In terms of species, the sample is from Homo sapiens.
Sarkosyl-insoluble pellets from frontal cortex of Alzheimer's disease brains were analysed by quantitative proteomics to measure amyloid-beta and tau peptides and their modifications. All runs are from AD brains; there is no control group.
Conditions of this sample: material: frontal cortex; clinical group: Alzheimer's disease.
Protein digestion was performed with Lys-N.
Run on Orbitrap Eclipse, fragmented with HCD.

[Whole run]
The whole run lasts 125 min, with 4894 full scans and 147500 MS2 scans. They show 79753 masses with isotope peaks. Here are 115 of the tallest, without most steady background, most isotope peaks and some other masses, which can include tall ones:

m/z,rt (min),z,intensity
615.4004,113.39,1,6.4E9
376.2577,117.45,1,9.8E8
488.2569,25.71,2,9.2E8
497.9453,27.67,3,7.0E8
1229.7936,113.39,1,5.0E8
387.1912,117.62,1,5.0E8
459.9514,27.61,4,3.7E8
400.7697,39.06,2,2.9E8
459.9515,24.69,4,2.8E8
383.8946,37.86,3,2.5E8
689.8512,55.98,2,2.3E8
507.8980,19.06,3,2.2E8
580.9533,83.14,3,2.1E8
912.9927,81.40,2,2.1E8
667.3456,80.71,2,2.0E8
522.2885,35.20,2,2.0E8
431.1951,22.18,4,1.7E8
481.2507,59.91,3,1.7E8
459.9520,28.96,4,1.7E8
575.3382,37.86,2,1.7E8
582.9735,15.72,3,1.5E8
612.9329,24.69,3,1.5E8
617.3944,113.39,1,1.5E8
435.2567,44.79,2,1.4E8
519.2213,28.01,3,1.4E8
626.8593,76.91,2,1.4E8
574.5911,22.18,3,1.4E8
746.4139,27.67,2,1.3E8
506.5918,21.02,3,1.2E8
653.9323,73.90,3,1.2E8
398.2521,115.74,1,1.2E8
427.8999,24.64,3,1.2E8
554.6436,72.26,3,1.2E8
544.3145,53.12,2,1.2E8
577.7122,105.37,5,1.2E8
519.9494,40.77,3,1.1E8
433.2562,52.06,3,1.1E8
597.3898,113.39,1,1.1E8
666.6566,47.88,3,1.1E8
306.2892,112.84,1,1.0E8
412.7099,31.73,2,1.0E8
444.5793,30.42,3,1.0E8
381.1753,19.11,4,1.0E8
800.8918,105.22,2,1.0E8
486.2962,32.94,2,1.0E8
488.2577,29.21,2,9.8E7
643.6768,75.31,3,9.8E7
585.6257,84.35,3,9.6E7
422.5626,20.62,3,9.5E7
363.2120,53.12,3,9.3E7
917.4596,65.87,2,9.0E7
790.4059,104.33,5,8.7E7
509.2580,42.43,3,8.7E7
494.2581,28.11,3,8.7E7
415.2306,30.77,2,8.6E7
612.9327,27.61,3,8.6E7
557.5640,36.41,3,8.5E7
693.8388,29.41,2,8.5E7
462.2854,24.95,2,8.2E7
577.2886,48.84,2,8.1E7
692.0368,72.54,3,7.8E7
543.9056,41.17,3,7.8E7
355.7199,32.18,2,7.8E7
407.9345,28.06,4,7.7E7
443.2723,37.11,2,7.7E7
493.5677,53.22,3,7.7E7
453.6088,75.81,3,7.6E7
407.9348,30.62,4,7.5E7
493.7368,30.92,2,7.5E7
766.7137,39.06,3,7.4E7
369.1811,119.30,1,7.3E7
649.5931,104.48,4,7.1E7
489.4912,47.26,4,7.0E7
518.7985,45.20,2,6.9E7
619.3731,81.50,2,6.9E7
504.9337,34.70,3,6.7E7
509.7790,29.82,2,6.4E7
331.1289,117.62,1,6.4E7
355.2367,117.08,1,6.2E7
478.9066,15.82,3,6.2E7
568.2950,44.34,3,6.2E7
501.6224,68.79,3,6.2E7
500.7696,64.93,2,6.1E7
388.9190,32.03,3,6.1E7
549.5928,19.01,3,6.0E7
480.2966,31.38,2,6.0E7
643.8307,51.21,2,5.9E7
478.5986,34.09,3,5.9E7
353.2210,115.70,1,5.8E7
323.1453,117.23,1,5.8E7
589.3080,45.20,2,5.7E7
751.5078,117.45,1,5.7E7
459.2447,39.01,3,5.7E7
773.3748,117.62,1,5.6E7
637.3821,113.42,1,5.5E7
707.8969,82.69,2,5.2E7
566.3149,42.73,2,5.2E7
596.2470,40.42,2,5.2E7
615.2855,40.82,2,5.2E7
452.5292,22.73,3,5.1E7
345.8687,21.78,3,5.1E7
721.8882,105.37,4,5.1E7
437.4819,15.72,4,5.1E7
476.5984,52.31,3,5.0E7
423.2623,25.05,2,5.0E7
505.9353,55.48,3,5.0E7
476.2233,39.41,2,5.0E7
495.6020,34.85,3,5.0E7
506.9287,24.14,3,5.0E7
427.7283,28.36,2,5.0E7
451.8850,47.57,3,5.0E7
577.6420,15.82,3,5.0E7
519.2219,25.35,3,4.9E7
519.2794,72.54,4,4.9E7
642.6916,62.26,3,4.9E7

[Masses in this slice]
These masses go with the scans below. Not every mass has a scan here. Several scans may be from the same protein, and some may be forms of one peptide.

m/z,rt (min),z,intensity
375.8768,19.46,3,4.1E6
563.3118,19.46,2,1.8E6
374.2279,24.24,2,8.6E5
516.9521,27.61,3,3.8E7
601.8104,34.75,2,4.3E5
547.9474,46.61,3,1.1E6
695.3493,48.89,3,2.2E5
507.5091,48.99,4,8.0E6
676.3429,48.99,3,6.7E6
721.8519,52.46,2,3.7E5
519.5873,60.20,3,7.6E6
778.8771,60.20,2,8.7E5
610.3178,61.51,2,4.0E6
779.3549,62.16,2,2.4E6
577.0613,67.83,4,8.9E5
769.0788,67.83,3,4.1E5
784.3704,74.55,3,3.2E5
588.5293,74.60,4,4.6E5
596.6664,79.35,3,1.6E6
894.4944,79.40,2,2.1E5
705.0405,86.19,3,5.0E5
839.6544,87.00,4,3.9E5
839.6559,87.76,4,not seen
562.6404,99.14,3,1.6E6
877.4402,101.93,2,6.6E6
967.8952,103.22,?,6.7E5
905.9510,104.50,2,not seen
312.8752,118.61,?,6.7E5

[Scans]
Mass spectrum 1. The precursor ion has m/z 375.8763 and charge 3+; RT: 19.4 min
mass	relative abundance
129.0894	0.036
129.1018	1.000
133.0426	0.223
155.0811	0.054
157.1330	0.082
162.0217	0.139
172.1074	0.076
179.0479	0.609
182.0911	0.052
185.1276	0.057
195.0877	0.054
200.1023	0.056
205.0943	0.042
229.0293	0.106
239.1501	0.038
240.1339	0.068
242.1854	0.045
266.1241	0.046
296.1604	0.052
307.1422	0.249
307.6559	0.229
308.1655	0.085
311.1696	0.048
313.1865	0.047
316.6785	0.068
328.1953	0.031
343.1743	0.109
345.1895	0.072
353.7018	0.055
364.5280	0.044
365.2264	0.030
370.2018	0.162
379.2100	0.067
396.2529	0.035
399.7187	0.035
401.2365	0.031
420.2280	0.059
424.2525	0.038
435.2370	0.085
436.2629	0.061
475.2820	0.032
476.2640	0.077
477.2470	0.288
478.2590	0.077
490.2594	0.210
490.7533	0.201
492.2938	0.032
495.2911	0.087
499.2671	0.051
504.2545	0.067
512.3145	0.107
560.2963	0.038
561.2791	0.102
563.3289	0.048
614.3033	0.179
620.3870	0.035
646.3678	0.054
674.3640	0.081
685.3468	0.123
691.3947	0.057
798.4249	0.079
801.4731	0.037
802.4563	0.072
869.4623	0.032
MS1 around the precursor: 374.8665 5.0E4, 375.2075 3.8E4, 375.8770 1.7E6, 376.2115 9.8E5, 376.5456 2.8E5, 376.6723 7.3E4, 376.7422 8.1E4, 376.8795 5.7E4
Labelled peaks: y1 +C[+57.0215] (179.0479), y2 +K (307.1422), y3 +L (420.2280), y4 +G (477.2470), y5 +H (614.3033), y5 2+ (307.6559), y6 +A (685.3468), y6 2+ (343.1743), y7 +L (798.4249), y7 2+ (399.7187), y8 +A (869.4623), y8 2+ (435.2370), y9 2+ +Q (499.2671), b3 +KQA (328.1953), b5 +LA (512.3145), b7 2+ +HG (353.7018), y9-NH3 2+ (490.7533), b2-H2O (239.1501), b2-NH3 (240.1339), b3-NH3 (311.1696), b4-NH3 (424.2525), b5-NH3 (495.2911), b6-NH3 2+ (316.6785), b7-NH3 2+ (345.1895), b8-H2O (801.4731), b8-NH3 (802.4563), b8-H2O 2+ (401.2365), precursor-NH3 3+ (370.2018), int AL-CO (157.1330), int QA-CO (172.1074), int AL (185.1276), int HG (195.0877), int QA (200.1023), int LK (242.1854), int AHG (266.1241), int QAL (313.1865), int LAHG (379.2100), int HGLK (436.2629), Imm-C(cam) (133.0426)
Likeliest peptide: KQALAHGLKC[+57.0215] (99%)

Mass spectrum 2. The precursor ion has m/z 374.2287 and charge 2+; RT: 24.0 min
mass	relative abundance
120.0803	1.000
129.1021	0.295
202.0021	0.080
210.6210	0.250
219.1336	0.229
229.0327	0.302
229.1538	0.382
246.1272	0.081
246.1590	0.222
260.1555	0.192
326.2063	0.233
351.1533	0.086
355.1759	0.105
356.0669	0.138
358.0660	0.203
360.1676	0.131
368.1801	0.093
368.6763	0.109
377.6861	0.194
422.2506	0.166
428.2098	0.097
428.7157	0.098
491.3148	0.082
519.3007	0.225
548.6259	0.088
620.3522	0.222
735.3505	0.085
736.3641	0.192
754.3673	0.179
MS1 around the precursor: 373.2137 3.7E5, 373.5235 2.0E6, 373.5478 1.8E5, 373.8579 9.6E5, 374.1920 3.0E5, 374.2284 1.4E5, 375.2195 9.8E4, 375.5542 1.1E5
Labelled peaks: y2 +PL (229.1538), y3 +P (326.2063), b4 (422.2506), b5 +P (519.3007), b5 2+ (260.1555)
Likeliest peptide: KHGVPPL (20%) / RPAPPPI (5%)

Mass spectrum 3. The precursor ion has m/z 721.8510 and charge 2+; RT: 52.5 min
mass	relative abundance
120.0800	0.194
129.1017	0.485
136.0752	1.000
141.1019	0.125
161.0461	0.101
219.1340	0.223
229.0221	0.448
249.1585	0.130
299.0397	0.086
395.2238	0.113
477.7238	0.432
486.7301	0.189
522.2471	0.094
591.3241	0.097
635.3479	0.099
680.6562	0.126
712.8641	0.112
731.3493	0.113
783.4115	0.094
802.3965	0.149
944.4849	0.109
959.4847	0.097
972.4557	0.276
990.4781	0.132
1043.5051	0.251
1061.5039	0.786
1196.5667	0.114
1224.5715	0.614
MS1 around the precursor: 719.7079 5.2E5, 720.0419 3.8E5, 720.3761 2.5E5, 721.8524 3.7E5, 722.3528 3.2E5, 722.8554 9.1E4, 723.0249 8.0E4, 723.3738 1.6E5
Labelled peaks: y2 +IS (219.1340), b7 (731.3493), b8 +A (802.3965), b10 +TS (990.4781), b11 +A (1061.5039), b12 +Y (1224.5715), y5-H2O (522.2471), b10-H2O (972.4557), b10-H2O 2+ (486.7301), b11-H2O (1043.5051), Imm-Y (136.0752)
Likeliest peptide: KGLSTEDATSAYIS (90%)

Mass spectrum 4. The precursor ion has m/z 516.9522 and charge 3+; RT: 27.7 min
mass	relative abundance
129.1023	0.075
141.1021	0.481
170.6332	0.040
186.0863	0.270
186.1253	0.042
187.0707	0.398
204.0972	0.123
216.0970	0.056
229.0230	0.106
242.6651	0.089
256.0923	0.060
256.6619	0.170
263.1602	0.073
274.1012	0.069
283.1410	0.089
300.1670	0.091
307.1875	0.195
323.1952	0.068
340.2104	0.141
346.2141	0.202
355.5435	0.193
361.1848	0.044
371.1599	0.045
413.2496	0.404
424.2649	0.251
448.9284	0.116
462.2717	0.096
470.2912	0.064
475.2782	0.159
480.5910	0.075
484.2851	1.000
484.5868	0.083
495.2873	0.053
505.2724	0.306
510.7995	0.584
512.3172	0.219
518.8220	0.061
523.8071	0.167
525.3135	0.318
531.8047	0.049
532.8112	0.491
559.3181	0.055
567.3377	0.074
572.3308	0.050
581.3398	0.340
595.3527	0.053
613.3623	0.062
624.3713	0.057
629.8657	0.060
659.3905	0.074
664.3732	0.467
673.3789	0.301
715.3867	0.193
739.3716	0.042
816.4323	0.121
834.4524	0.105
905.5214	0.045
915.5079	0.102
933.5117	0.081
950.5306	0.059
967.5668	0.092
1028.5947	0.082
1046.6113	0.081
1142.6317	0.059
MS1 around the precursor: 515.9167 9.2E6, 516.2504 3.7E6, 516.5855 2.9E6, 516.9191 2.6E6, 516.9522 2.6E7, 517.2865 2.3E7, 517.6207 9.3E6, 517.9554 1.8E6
Labelled peaks: no ion series assigned
Likeliest peptide: no reliable match

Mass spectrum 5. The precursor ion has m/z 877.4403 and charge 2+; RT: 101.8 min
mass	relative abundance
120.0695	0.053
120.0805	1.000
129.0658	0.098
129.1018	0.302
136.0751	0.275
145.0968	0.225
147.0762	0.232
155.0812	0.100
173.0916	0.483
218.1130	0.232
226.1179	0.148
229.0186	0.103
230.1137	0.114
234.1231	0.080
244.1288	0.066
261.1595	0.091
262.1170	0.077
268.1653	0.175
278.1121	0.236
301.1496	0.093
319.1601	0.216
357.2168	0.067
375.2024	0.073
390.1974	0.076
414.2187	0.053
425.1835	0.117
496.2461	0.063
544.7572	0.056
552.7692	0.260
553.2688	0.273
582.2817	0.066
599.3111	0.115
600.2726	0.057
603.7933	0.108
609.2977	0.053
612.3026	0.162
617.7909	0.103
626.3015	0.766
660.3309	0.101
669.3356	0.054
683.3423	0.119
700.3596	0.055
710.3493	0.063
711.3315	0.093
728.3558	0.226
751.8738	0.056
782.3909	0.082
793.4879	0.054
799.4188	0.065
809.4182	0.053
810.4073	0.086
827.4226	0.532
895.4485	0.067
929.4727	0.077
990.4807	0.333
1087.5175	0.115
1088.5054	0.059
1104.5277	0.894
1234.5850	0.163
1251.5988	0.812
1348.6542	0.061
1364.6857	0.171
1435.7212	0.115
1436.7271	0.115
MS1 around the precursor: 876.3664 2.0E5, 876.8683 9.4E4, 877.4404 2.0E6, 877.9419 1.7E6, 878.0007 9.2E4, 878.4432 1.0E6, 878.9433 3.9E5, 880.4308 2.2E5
Labelled peaks: y2 +GA (147.0762), y3 +A (218.1130), y4 +T (319.1601), y5 +A (390.1974), b2 +KD (244.1288), b3 +I (357.2168), b5 +NQ (599.3111), b6 +E (728.3558), b7 +V (827.4226), b8 +Y (990.4807), b9 +N (1104.5277), b9 2+ (552.7692), b10 +F (1251.5988), b10 2+ (626.3015), b11 +L (1364.6857), b12 +A (1435.7212), y2-H2O (129.0658), y4-H2O (301.1496), b2-H2O (226.1179), b5-NH3 (582.2817), b6-H2O (710.3493), b6-NH3 (711.3315), b7-H2O (809.4182), b10-NH3 2+ (617.7909), a6 (700.3596), int AT-CO (145.0968), int AT-H2O (155.0812), int AT (173.0916), int TAG (230.1137), int NF-CO (234.1231), int FL (261.1595), int NF (262.1170), int YN (278.1121), int NFL (375.2024), int YNF (425.1835), Imm-F (120.0805), Imm-Y (136.0751), b9 2+ isotope (553.2688), b12 isotope (1436.7271)
Likeliest peptide: KDINQEVYNFLATAGA (99%)

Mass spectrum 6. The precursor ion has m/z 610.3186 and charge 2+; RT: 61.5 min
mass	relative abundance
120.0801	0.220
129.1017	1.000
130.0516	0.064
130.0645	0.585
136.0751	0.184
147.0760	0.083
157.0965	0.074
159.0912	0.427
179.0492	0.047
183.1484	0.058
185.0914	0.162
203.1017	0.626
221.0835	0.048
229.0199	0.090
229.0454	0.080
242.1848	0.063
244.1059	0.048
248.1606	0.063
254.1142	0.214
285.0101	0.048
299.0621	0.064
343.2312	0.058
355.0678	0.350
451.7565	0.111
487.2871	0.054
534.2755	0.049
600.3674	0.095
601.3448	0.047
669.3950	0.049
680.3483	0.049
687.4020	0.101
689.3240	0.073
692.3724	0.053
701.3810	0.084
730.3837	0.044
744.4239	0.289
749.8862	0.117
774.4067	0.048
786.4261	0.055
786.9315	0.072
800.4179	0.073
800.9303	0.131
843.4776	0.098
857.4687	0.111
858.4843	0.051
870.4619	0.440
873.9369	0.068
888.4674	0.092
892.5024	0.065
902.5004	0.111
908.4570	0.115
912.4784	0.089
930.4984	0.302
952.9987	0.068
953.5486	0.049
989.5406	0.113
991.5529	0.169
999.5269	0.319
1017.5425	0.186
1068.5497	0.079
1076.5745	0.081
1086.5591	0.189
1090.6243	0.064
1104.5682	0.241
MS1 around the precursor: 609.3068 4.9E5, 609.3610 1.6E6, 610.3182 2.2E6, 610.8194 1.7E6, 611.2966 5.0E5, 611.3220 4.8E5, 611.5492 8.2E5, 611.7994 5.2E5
Labelled peaks: y2 +SP (203.1017), b2 +KL (242.1848), b3 +T (343.2312), b5 +GS (487.2871), b6 +L (600.3674), b7 +S (687.4020), b8 +G (744.4239), b9 +W (930.4984), b10 +S (1017.5425), b11 +S (1104.5682), y2-H2O (185.0914), b7-H2O (669.3950), b9-H2O (912.4784), b10-H2O (999.5269), b11-H2O (1086.5591), a9 (902.5004), a10 (989.5406), a11 (1076.5745), Imm-W (159.0912)
Likeliest peptide: KLTGSLSGWSSP (99%)

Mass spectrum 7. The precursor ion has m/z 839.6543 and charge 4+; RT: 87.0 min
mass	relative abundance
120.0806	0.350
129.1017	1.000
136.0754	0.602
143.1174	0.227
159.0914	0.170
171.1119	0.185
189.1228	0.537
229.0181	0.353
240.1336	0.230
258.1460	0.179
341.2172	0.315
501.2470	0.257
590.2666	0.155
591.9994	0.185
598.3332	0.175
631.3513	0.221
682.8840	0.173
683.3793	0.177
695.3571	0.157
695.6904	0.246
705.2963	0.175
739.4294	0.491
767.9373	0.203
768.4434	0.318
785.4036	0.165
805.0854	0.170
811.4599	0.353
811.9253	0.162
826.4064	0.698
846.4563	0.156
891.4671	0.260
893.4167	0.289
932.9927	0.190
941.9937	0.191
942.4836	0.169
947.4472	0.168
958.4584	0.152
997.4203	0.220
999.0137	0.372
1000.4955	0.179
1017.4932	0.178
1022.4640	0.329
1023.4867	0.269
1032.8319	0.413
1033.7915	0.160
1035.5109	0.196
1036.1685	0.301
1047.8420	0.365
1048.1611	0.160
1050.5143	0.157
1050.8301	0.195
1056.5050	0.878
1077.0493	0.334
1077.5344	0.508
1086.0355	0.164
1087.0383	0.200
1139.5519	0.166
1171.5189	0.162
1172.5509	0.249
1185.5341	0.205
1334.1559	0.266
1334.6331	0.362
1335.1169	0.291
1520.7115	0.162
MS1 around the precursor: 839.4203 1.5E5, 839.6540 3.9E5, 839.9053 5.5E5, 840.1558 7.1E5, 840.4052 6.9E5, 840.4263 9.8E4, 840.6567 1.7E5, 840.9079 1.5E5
Labelled peaks: y2 +VA (189.1228), y7 (631.3513), y9 +DM[+15.9949] (893.4167), y10 +E (1022.4640), y11 +Y (1185.5341), b2 +KE (258.1460), b4 +GW (501.2470), b7 +PLD (826.4064), b12 2+ (682.8840), b13 2+ +I (739.4294), b14 2+ +G (767.9373), b15 2+ +S (811.4599), b16 2+ +C[+57.0215] (891.4671), b17 2+ +T (941.9937), b18 2+ +N (999.0137), b19 3+ +S (695.3571), b20 2+ +S (1086.0355), b28 3+ (1032.8319), b29 3+ +A (1056.5050), y2-H2O (171.1119), y10-CH4SO (958.4584), b2-H2O (240.1336), b17-H2O 2+ (932.9927), b20-H2O 2+ (1077.0493), b20-NH3 2+ (1077.5344), int GLIG (341.2172), Imm-Y (136.0754), Imm-W (159.0914), b12 2+ isotope (683.3793), b19 3+ isotope (695.6904), b14 2+ isotope (768.4434)
Likeliest peptide: KEGWPLDIRVGLIGSC[+57.0215]TNSSYEDM[+15.9949]GRSAAVA (99%)

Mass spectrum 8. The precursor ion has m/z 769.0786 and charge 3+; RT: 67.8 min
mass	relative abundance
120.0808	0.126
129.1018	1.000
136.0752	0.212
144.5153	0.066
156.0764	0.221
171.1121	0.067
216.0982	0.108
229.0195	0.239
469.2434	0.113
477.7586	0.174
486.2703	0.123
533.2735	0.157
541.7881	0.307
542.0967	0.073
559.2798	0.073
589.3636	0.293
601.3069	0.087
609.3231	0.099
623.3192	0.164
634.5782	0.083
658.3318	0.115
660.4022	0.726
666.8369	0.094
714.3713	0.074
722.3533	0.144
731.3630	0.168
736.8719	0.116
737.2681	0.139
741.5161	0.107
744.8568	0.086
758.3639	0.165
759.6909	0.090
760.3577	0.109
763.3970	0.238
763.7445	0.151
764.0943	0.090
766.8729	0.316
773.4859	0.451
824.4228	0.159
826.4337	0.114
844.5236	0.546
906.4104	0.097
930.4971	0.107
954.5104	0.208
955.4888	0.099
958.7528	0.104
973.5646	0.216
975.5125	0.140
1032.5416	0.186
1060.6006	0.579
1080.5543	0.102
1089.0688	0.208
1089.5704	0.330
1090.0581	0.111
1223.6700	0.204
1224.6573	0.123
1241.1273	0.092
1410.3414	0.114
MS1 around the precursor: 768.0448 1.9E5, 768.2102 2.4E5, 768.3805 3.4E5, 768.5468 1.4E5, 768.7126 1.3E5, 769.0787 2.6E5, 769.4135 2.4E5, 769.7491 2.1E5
Labelled peaks: y5 (589.3636), y6 +A (660.4022), y7 +L (773.4859), y8 +A (844.5236), y9 +E (973.5646), y10 +S (1060.6006), y11 +Y (1223.6700), y17 2+ (975.5125), y19 2+ +NL (1089.0688), b8 (954.5104), b8 2+ (477.7586), b9 2+ +Q (541.7881), b10 2+ +Y (623.3192), b11 2+ +S (666.8369), b12 2+ +E (731.3630), b13 2+ +A (766.8729), y19-NH3 2+ (1080.5543), b8-NH3 2+ (469.2434), b9-NH3 2+ (533.2735), b12-H2O 2+ (722.3533), b13-NH3 2+ (758.3639), precursor-NH3 3+ (763.3970), Imm-Y (136.0752), y19 2+ isotope (1089.5704)
Likeliest peptide: KNLNREAQQYSEALASTRIL (99%)

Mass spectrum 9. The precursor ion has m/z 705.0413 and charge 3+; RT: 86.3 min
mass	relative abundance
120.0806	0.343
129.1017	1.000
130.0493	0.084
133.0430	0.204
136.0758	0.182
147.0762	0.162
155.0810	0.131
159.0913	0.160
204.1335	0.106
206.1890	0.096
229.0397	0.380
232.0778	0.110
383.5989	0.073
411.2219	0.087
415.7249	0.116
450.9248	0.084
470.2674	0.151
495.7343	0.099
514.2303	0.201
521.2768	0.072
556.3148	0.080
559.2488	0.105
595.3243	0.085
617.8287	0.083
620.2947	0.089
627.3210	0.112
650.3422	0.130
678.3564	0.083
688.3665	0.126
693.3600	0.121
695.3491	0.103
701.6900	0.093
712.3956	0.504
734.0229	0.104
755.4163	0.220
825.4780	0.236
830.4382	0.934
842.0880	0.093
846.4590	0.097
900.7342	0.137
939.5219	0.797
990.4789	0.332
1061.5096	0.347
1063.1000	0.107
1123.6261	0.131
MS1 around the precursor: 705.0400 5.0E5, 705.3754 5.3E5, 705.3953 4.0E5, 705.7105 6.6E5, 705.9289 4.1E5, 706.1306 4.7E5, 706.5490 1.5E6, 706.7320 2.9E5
Labelled peaks: y2 +KG (204.1335), y8 (830.4382), y8 2+ (415.7249), y9 +C[+57.0215] (990.4789), y9 2+ (495.7343), y10 +A (1061.5096), b7 (712.3956), b8 +I (825.4780), b9 +N (939.5219), b9 2+ (470.2674), b11 +IA (1123.6261), b2-H2O 2+ (120.0806), int PG (155.0810), int PGMLD (514.2303), Imm-C(cam) (133.0430)
Likeliest peptide: KQAIVGDINIAC[+57.0215]PGMLDLKG (90%)

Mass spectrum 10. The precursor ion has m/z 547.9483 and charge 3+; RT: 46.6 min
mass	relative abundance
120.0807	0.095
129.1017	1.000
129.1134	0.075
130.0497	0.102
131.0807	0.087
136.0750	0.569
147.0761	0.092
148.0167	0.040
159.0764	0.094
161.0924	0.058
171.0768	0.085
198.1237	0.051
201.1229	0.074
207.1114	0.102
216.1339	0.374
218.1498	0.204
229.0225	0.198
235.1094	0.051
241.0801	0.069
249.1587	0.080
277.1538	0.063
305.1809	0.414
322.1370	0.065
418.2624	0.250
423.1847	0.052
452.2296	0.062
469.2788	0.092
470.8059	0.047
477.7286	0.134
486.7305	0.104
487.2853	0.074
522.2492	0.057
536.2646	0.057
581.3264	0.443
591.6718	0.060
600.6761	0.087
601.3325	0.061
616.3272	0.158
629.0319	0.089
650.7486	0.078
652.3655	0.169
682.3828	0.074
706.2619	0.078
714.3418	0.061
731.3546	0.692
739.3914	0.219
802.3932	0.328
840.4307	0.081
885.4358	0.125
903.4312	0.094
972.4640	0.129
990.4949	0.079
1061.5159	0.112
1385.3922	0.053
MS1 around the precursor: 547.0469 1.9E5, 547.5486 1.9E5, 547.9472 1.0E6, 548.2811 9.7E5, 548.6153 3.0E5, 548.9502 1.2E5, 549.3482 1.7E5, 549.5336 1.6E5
Relative to scan 3, this peptide measures about 199.14 Da heavier. Recurring here: that scan's b7, b8 and b11. Shifted by that mass: scan 3's y2 to 418.2624 (y4 here).
Labelled peaks: y2 +KA (218.1498), y3 +S (305.1809), y4 +I (418.2624), y5 +Y (581.3264), y6 +A (652.3655), y7 +S (739.3914), y8 +T (840.4307), b5 (487.2853), b6 +E (616.3272), b7 +D (731.3546), b8 +A (802.3932), b9 +T (903.4312), b9 2+ (452.2296), b11 +SA (1061.5159), y2-NH3 (201.1229), b5-H2O (469.2788), b7-NH3 (714.3418), b9-H2O (885.4358), b10-H2O (972.4640), b10-H2O 2+ (486.7305), b11-H2O 2+ (522.2492), int SA-CO (131.0807), int SA (159.0764), int SK-H2O (198.1237), int SK (216.1339), int YI-CO (249.1587), int YI (277.1538), int SAY (322.1370), int TSAY (423.1847), Imm-Y (136.0750)
Likeliest peptide: KGLSTEDATSAYISKA (99%)

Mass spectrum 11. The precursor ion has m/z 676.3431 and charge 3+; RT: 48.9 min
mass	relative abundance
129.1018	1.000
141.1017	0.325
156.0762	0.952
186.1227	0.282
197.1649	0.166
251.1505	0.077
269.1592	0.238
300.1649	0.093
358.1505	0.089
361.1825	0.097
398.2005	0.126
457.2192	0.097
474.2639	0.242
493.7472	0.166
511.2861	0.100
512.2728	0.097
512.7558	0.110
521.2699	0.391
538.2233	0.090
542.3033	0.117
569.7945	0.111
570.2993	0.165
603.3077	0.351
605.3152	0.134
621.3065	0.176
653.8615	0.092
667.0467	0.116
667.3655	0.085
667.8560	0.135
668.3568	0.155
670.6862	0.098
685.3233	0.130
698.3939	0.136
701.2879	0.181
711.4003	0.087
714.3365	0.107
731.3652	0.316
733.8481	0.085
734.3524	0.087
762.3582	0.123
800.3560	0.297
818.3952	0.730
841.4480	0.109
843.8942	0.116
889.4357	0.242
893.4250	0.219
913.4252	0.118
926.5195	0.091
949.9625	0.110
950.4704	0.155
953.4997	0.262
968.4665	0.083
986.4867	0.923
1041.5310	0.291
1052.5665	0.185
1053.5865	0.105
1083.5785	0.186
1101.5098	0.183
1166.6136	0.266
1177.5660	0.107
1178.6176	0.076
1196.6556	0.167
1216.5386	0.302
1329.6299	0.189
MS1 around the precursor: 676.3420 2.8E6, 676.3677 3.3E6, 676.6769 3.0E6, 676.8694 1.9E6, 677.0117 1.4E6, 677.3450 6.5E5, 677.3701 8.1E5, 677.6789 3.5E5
Labelled peaks: y3 +ERG (361.1825), y4 +I (474.2639), y5 +E (603.3077), y6 +Q (731.3652), y7 +S (818.3952), y8 +A (889.4357), y9 +P (986.4867), y9 2+ (493.7472), y10 +D (1101.5098), y11 +D (1216.5386), y12 +L (1329.6299), y13 2+ +H (733.8481), y14 2+ +G (762.3582), y15 2+ +Y (843.8942), y16 2+ +V (893.4250), y17 2+ +I (949.9625), b6 (698.3939), b8 +LD (926.5195), b9 +D (1041.5310), b9 2+ (521.2699), b10 2+ +P (569.7945), b11 2+ +A (605.3152), y6-NH3 (714.3365), y9-H2O (968.4665), b9-H2O 2+ (512.2728), b9-NH3 2+ (512.7558), int HL (251.1505), int YGH (358.1505), int VYGH (457.2192), y13 2+ isotope (734.3524), y17 2+ isotope (950.4704)
Likeliest peptide: KIVYGHLDDPASQEIERG (99%)

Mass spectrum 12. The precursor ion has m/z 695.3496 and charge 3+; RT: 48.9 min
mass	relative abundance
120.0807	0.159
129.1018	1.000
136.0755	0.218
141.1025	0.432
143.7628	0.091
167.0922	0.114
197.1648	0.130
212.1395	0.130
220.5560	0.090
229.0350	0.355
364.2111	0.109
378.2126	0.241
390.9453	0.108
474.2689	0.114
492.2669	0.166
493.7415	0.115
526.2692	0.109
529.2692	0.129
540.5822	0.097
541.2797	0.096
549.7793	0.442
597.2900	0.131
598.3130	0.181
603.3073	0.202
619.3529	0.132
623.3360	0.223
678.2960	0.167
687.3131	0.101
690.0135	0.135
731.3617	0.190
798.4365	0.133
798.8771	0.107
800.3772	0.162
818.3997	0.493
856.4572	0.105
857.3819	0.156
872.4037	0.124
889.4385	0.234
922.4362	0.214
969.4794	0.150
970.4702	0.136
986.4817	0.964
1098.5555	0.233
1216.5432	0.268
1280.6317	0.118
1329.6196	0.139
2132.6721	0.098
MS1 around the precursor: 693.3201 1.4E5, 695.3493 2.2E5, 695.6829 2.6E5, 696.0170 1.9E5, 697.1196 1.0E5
Against scan 11, the neutral mass is about 57.02 Da heavier. Recurring here: that scan's y5, y6, y7, y8, y9, y9 2+, y11 and y12. Shifted by that mass, divided by the ion's charge: that scan's b9 to 1098.5555, b9 2+ to 549.7793, b10 2+ to 598.3130, y15 2+ to 872.4037.
Labelled peaks: y4 (474.2689), y5 +E (603.3073), y6 +Q (731.3617), y7 +S (818.3997), y8 +A (889.4385), y9 +P (986.4817), y9 2+ (493.7415), y11 +DD (1216.5432), y12 +L (1329.6196), y15 2+ +YGH[+57.0215] (872.4037), b6 2+ (378.2126), b8 2+ +LD (492.2669), b9 +D (1098.5555), b9 2+ (549.7793), b10 2+ +P (598.3130), y7-H2O (800.3772), y9-NH3 (969.4794), b9-NH3 2+ (541.2797), Imm-Y (136.0755)
Likeliest peptide: KIVYGH[+57.0215]LDDPASQEIERG (70%)

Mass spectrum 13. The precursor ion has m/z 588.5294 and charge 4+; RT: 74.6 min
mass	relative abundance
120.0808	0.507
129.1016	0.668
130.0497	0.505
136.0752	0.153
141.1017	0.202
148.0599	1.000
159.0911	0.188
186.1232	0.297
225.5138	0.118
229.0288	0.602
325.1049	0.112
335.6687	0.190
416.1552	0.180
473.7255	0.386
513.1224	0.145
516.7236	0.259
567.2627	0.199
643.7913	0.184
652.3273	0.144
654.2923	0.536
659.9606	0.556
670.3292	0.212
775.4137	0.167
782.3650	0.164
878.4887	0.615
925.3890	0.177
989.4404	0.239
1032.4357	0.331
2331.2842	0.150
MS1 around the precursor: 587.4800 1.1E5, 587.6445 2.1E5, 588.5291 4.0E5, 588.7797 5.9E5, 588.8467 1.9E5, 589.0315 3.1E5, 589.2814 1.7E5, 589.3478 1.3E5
Labelled peaks: y1 +E (148.0599), b6 (670.3292), b6 2+ (335.6687), b8 2+ +FE (473.7255), b11 2+ +PNE (643.7913), b14 3+ +YIH (567.2627), b16 2+ +YD (989.4404), b16 3+ (659.9606), y1-H2O (130.0497), b3-H2O 2+ (141.1017), int HYD (416.1552), Imm-F (120.0808), Imm-Y (136.0752)
Likeliest peptide: KVAM[+15.9949]SHFEPNEYIHYDLLE (90%)

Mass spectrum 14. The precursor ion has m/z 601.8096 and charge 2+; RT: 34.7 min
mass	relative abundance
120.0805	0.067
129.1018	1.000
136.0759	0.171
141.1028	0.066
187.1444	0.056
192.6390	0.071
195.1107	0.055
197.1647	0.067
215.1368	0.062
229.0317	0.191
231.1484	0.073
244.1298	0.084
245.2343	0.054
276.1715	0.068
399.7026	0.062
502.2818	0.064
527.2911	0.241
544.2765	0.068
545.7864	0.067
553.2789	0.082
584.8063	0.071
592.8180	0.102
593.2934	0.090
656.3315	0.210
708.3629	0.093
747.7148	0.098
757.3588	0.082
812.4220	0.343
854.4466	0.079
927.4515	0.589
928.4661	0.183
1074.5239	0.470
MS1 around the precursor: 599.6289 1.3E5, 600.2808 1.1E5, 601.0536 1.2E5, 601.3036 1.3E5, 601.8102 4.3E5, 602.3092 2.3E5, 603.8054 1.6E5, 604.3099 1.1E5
Labelled peaks: y5 (527.2911), y6 +E (656.3315), y8 +GV (812.4220), y9 +D (927.4515), y10 +F (1074.5239), b2 +KF (276.1715), b10 2+ (544.2765), precursor-NH3 2+ (593.2934), Imm-F (120.0805)
Likeliest peptide: KFDGVEGPRTP (99%)

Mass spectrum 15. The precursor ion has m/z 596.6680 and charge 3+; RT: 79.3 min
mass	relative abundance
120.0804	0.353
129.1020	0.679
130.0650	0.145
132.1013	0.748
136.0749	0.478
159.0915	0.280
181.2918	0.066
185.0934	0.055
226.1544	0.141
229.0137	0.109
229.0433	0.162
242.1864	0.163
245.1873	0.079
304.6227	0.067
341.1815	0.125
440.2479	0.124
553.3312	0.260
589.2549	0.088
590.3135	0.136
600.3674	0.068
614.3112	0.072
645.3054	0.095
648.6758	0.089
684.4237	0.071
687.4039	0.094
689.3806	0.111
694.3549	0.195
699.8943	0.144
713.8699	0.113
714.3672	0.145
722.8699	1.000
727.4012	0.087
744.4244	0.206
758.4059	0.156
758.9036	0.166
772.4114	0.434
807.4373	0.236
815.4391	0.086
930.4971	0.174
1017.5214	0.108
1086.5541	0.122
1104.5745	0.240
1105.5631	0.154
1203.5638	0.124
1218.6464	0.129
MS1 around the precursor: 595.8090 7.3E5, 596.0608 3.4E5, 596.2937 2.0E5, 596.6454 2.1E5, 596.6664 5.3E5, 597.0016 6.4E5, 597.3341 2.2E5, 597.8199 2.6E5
Relative to scan 6, the neutral mass is about 568.36 Da heavier. Recurring here: scan 6's b2, b6, b7, b8, b9, b10 and b11.
Labelled peaks: y1 +L (132.1013), y2 +I (245.1873), y6 (684.4237), b2 +KL (242.1864), b6 (600.3674), b7 +S (687.4039), b8 +G (744.4244), b9 +W (930.4971), b10 +S (1017.5214), b11 +S (1104.5745), b14 2+ +PKD (722.8699), b15 2+ +V (772.4114), b8-NH3 (727.4012), b11-H2O (1086.5541), b14-H2O 2+ (713.8699), b14-NH3 2+ (714.3672), int SP (185.0934), int PK (226.1544), int PKD (341.1815), int PKDV (440.2479), int PKDVI (553.3312), Imm-W (159.0915)
Likeliest peptide: KLTGSLSGWSSPKDVIL (99%)
Probably mixed in: KM[+15.9949]LAAYLYEVSQLKD/3 at m/z 596.64, with y5 (590.3135), y6 (689.3806), b6 (694.3549), b7 (807.4373)

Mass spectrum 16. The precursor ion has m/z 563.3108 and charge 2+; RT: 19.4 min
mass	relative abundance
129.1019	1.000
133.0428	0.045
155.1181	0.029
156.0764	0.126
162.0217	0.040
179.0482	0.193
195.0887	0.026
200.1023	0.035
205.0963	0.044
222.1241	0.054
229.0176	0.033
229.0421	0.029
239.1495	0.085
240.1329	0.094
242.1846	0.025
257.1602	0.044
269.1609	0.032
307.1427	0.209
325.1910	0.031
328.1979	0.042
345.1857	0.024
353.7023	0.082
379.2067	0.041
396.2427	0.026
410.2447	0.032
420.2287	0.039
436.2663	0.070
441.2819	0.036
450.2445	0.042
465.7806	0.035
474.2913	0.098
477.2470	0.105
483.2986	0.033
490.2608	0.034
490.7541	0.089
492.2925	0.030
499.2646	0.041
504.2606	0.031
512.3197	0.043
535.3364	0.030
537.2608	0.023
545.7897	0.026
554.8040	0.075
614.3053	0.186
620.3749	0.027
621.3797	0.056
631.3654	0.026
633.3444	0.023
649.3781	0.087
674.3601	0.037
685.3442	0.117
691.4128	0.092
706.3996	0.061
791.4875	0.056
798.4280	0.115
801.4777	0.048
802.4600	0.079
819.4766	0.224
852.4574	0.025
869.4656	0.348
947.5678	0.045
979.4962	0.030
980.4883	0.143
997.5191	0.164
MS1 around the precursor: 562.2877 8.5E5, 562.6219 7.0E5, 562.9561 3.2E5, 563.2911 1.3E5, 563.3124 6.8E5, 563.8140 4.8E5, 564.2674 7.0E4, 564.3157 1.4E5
Same neutral mass as scan 1, at another charge and at about the same time. Shared peaks include scan 1's y2, y3, y4, y5, y6, y7, y8 and y9 2+.
Labelled peaks: y1 +C[+57.0215] (179.0482), y2 +K (307.1427), y3 +L (420.2287), y4 +G (477.2470), y5 +H (614.3053), y6 +A (685.3442), y7 +L (798.4280), y8 +A (869.4656), y9 +Q (997.5191), y9 2+ (499.2646), b2 +KQ (257.1602), b3 +A (328.1979), b4 +L (441.2819), b5 +A (512.3197), b6 +H (649.3781), b6 2+ (325.1910), b7 +G (706.3996), b7 2+ (353.7023), b8 +L (819.4766), b8 2+ (410.2447), b9 +K (947.5678), b9 2+ (474.2913), y9-NH3 (980.4883), y9-NH3 2+ (490.7541), b2-H2O (239.1495), b2-NH3 (240.1329), b6-H2O (631.3654), b7-NH3 2+ (345.1857), b8-H2O (801.4777), b8-NH3 (802.4600), b9-NH3 2+ (465.7806), a6 (621.3797), a8 (791.4875), precursor-NH3 2+ (554.8040), int HG (195.0887), int QA (200.1023), int LK (242.1846), int LAHG (379.2067), int HGLK (436.2663), Imm-C(cam) (133.0428)
Likeliest peptide: KQALAHGLKC[+57.0215] (99%)

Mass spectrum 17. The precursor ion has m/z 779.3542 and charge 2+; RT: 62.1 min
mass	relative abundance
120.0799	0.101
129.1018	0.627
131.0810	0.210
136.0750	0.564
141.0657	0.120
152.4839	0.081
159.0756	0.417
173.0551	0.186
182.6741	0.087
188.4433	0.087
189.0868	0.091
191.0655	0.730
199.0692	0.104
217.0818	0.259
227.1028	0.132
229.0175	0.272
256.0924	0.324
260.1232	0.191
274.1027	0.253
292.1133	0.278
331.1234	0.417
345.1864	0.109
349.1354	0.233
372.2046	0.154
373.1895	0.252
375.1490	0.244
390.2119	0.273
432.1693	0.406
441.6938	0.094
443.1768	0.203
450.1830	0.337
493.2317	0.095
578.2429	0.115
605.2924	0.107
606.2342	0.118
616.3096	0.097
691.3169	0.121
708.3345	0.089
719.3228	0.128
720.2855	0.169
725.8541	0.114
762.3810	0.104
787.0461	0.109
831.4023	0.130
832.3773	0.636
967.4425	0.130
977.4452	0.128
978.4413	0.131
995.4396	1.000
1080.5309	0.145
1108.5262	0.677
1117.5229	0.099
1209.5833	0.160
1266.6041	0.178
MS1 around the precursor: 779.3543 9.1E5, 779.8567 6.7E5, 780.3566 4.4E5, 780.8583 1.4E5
Labelled peaks: y2 +DG (191.0655), y3 +T (292.1133), y4 +G (349.1354), y5 +T (450.1830), b3 +KFN (390.2119), b5 +PE (616.3096), b7 +TD (832.3773), b8 +Y (995.4396), b9 +L (1108.5262), b10 +T (1209.5833), b10 2+ (605.2924), b11 +G (1266.6041), y2-H2O (173.0551), y3-H2O (274.1027), y4-H2O (331.1234), y5-H2O (432.1693), b3-H2O (372.2046), b3-NH3 (373.1895), b8-H2O (977.4452), a9 (1080.5309), int TG-CO (131.0810), int TG-H2O (141.0657), int TG (159.0756), int TD-CO (189.0868), int TD-H2O (199.0692), int TD (217.0818), int PE (227.1028), int TGT (260.1232), int TGTD (375.1490), int PETD (443.1768), int TDYL (493.2317), int PETDYL (719.3228), Imm-F (120.0799), Imm-Y (136.0750), b8-H2O isotope (978.4413)
Likeliest peptide: KFNPETDYLTGTDG (99%)

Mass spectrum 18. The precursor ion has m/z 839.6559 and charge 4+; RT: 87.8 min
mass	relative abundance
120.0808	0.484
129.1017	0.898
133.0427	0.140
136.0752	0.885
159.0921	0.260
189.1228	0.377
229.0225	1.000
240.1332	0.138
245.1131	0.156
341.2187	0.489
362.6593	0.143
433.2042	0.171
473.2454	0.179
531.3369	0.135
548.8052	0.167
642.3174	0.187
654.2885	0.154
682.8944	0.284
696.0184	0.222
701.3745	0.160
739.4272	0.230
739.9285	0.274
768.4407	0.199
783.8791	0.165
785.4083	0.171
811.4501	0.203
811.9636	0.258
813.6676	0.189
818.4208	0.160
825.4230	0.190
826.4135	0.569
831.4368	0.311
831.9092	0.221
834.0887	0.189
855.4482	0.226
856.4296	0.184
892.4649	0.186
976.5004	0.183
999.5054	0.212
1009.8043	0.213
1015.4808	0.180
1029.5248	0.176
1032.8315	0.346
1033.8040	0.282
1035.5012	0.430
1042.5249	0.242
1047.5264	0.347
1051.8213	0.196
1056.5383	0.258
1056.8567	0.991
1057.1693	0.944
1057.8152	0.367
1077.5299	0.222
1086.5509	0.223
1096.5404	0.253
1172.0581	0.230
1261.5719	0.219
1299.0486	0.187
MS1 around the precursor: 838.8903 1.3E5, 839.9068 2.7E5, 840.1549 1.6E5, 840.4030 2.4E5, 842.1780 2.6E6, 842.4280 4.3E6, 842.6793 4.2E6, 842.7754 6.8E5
Same precursor as scan 7. Recurring here: that scan's b7, b12 2+, b13 2+, b15 2+, b28 3+ and y2.
Labelled peaks: y2 +VA (189.1228), b7 (826.4135), b12 2+ (682.8944), b13 2+ +I (739.4272), b15 2+ +GS (811.4501), b19 2+ (1042.5249), b28 3+ (1032.8315), b2-H2O (240.1332), b20-NH3 2+ (1077.5299), int GLIG (341.2187), Imm-C(cam) (133.0427), Imm-Y (136.0752), Imm-W (159.0921), b13 2+ isotope (739.9285)
Likeliest peptide: KEGWPLDIRVGLIGSC[+57.0215]TNSSYEDM[+15.9949]GRSAAVA (60%)

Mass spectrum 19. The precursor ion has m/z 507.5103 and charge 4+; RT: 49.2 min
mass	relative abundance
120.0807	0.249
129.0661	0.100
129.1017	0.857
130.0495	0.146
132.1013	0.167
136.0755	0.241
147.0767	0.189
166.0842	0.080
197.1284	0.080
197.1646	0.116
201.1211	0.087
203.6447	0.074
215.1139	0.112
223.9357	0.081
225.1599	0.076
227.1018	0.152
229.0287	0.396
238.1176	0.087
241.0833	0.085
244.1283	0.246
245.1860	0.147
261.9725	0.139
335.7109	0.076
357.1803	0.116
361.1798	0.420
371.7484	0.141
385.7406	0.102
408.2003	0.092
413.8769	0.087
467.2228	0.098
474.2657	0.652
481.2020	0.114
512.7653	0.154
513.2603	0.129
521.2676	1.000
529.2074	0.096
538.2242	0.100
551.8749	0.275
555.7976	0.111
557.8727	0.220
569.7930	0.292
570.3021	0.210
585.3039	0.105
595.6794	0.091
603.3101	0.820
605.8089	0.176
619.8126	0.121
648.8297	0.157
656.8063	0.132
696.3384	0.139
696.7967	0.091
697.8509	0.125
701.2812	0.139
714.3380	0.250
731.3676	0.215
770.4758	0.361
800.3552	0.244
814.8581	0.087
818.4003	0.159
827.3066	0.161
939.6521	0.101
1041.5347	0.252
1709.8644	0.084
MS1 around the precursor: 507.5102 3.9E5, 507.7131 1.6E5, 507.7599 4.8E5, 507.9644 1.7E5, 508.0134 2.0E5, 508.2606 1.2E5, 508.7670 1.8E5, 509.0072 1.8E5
Same neutral mass as scan 11, at another charge and at about the same time. The peaks in common include scan 11's b9, b9 2+, b10 2+, y3, y4, y5, y6 and y7.
Labelled peaks: y3 +ERG (361.1798), y4 +I (474.2657), y5 +E (603.3101), y6 +Q (731.3676), y7 +S (818.4003), b9 (1041.5347), b9 2+ (521.2676), b10 2+ +P (569.7930), b12 2+ +AS (648.8297), y2-NH3 (215.1139), y5-H2O (585.3039), y6-NH3 (714.3380), y6-H2O 2+ (357.1803), y12-NH3 2+ (656.8063), b2-NH3 (225.1599), b9-NH3 2+ (512.7653), int HLDD (481.2020), Imm-Y (136.0755)
Likeliest peptide: KIVYGHLDDPASQEIERG (90%)

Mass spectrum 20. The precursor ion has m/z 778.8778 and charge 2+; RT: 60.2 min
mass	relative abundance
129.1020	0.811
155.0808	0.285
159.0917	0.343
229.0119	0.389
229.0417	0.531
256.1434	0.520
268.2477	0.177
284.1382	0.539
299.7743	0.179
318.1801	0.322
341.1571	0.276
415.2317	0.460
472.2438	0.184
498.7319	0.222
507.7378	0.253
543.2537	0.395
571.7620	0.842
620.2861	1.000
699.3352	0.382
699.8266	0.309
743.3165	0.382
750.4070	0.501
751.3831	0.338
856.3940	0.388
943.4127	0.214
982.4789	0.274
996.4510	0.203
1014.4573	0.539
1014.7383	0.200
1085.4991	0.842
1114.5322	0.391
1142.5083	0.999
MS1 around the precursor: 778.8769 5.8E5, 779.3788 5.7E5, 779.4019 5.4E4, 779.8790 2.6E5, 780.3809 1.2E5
Labelled peaks: y2 +WL (318.1801), y3 +P (415.2317), y4 +G (472.2438), b6 (743.3165), b7 +I (856.3940), b8 +S (943.4127), b9 +A (1014.4573), b9 2+ (507.7378), b10 +A (1085.4991), b10 2+ (543.2537), b11 +G (1142.5083), b11 2+ (571.7620), b12 2+ +P (620.2861), b9-H2O (996.4510), b9-H2O 2+ (498.7319), a11 (1114.5322), int GP (155.0808), int PW-CO (256.1434), int PW (284.1382), int GPW (341.1571), Imm-W (159.0917)
Likeliest peptide: KC[+57.0215]TTDHISAAGPWL (99%)

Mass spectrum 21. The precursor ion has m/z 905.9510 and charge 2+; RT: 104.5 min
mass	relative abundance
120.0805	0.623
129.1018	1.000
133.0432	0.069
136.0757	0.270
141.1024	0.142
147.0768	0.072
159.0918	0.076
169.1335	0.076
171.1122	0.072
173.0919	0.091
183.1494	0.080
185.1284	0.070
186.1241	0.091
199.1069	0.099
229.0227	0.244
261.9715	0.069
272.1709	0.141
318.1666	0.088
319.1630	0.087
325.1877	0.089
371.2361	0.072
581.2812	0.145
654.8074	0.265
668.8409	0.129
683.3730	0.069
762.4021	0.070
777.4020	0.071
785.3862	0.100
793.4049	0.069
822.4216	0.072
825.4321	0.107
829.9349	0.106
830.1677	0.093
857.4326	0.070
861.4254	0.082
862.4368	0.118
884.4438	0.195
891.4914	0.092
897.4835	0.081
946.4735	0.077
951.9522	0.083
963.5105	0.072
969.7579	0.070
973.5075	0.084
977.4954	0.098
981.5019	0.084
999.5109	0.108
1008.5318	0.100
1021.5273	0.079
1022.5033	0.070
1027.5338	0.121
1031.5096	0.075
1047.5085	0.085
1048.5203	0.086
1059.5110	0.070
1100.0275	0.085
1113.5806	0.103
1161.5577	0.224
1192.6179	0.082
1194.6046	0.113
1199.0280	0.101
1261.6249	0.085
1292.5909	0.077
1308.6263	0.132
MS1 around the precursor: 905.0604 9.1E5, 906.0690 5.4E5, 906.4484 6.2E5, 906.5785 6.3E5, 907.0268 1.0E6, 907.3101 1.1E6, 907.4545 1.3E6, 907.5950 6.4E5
Labelled peaks: y2 +GA (147.0768), y4 +TA (319.1630), b1 +[+57.0215]-K (186.1241), b6 (785.3862), b7 +V (884.4438), b8 +Y (1047.5085), b9 +N (1161.5577), b9 2+ (581.2812), b10 +F (1308.6263), b10 2+ (654.8074), b15 2+ (861.4254), y10-H2O (1008.5318), Imm-F (120.0805), Imm-Y (136.0757), b8 isotope (1048.5203)
Likeliest peptide: [+57.0215]-KDINQEVYNFLATAGA (35%) / KD[+57.0215]INQEVYNFLATAGA (15%) / KDINQE[+57.0215]VYNFLATAGA (10%) / K[+57.0215]DINQEVYNFLATAGA (10%)

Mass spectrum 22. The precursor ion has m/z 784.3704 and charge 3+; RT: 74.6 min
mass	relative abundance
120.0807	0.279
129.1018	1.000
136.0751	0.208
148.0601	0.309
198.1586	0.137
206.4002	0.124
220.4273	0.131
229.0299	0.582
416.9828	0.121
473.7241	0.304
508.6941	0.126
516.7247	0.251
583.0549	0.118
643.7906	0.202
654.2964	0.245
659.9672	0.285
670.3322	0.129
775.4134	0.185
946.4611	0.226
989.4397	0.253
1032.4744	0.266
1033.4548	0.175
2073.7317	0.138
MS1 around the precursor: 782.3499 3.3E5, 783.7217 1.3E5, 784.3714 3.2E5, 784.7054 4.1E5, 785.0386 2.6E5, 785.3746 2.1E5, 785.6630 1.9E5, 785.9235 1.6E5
The same neutral mass as scan 13, in a different charge state and at about the same time. Shared peaks include that scan's b6, b8 2+, b11 2+, b16 2+ and y1.
Labelled peaks: y1 +E (148.0601), b6 (670.3322), b8 2+ +FE (473.7241), b11 2+ +PNE (643.7906), b16 2+ (989.4397), Imm-F (120.0807), Imm-Y (136.0751)
Likeliest peptide: KVAM[+15.9949]SHFEPNEYIHYDLLE (90%)

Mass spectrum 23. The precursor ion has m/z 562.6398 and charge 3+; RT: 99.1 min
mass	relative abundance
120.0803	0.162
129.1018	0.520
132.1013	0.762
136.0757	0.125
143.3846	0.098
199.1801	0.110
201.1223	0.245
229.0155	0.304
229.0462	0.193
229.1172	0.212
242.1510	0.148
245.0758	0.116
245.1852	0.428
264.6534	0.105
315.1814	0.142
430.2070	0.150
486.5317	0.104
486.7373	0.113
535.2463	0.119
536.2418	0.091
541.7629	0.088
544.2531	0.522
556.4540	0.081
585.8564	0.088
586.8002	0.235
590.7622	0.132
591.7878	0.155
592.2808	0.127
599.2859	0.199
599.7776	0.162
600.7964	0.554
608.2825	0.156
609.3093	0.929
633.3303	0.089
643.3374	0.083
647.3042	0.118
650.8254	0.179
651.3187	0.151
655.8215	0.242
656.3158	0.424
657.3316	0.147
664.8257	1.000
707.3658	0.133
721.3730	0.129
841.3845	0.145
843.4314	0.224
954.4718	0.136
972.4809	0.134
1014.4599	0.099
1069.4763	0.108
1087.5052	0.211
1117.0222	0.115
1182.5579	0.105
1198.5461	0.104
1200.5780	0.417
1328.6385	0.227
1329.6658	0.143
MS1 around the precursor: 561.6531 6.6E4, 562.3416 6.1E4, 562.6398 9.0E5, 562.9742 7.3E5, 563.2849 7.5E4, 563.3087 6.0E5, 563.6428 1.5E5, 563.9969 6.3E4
Labelled peaks: y1 +I (132.1013), y2 +L (245.1852), b2 +KW (315.1814), b3 +D (430.2070), b7 (843.4314), b8 +E (972.4809), b8 2+ (486.7373), b9 +D (1087.5052), b9 2+ (544.2531), b10 +L (1200.5780), b10 2+ (600.7964), b11 +Q (1328.6385), b11 2+ (664.8257), b12 2+ +I (721.3730), b8-H2O (954.4718), b9-H2O (1069.4763), b9-H2O 2+ (535.2463), b10-H2O (1182.5579), b10-H2O 2+ (591.7878), b10-NH3 2+ (592.2808), b11-H2O 2+ (655.8215), b11-NH3 2+ (656.3158), int DL-CO (201.1223), int DL (229.1172), int LQ (242.1510), int ED (245.0758)
Likeliest peptide: KWDGKDLEDLQILI (99%)

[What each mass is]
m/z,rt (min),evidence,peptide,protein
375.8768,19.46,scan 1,KQALAHGLKC[+57.0215],ACO2
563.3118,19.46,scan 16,KQALAHGLKC[+57.0215],ACO2
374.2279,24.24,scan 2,KHGVPPL (only a guess),"GLIPR2, if the peptide is right"
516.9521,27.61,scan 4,not assigned,-
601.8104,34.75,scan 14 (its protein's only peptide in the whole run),KFDGVEGPRTP,LARP1 (rests on one peptide)
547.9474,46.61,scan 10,KGLSTEDATSAYISKA,ACBD7
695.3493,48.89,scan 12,KIVYGH[+57.0215]LDDPASQEIERG (uncertain),"ACO2, if the peptide is right"
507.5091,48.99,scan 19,KIVYGHLDDPASQEIERG,ACO2
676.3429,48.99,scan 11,KIVYGHLDDPASQEIERG,ACO2
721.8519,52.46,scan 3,KGLSTEDATSAYIS,ACBD7
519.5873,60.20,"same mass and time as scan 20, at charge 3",KC[+57.0215]TTDHISAAGPWL,ACO2
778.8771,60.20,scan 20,KC[+57.0215]TTDHISAAGPWL,ACO2
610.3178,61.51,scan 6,KLTGSLSGWSSP,ACO2
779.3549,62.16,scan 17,KFNPETDYLTGTDG,ACO2
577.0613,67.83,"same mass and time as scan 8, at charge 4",KNLNREAQQYSEALASTRIL,GLIPR2
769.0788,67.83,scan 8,KNLNREAQQYSEALASTRIL,GLIPR2
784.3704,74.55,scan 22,KVAM[+15.9949]SHFEPNEYIHYDLLE,ACO2
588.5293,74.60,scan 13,KVAM[+15.9949]SHFEPNEYIHYDLLE,ACO2
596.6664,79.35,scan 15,KLTGSLSGWSSPKDVIL,ACO2
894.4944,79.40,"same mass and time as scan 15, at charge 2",KLTGSLSGWSSPKDVIL,ACO2
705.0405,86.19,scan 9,KQAIVGDINIAC[+57.0215]PGMLDLKG,ACBD7
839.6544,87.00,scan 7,KEGWPLDIRVGLIGSC[+57.0215]TNSSYEDM[+15.9949]GRSAAVA,ACO2
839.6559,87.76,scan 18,KEGWPLDIRVGLIGSC[+57.0215]TNSSYEDM[+15.9949]GRSAAVA (uncertain),"ACO2, if the peptide is right"
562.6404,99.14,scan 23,KWDGKDLEDLQILI,ACO2
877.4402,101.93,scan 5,KDINQEVYNFLATAGA,ACO2
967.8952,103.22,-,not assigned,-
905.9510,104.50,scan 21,[+57.0215]-KDINQEVYNFLATAGA (only a guess),"ACO2, if the peptide is right"
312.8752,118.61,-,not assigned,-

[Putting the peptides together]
- Scans 1, 5, 6, 7, 11, 13, 15, 16, 17, 19, 20, 22 and 23: 10 peptides of Aconitate hydratase, mitochondrial (ACO2, Q99798). These scans cover residues 31-49, 68-85, 144-159, 233-249, 370-410, 506-519, 573-586 and 591-604 of its 780 residues. Scans 12, 18 and 21 may belong here too.
- Scans 3, 9 and 10: 3 peptides of Acyl-CoA-binding domain-containing protein 7 (ACBD7, Q8N6N7). These scans cover residues 34-53 and 64-79 of its 88 residues.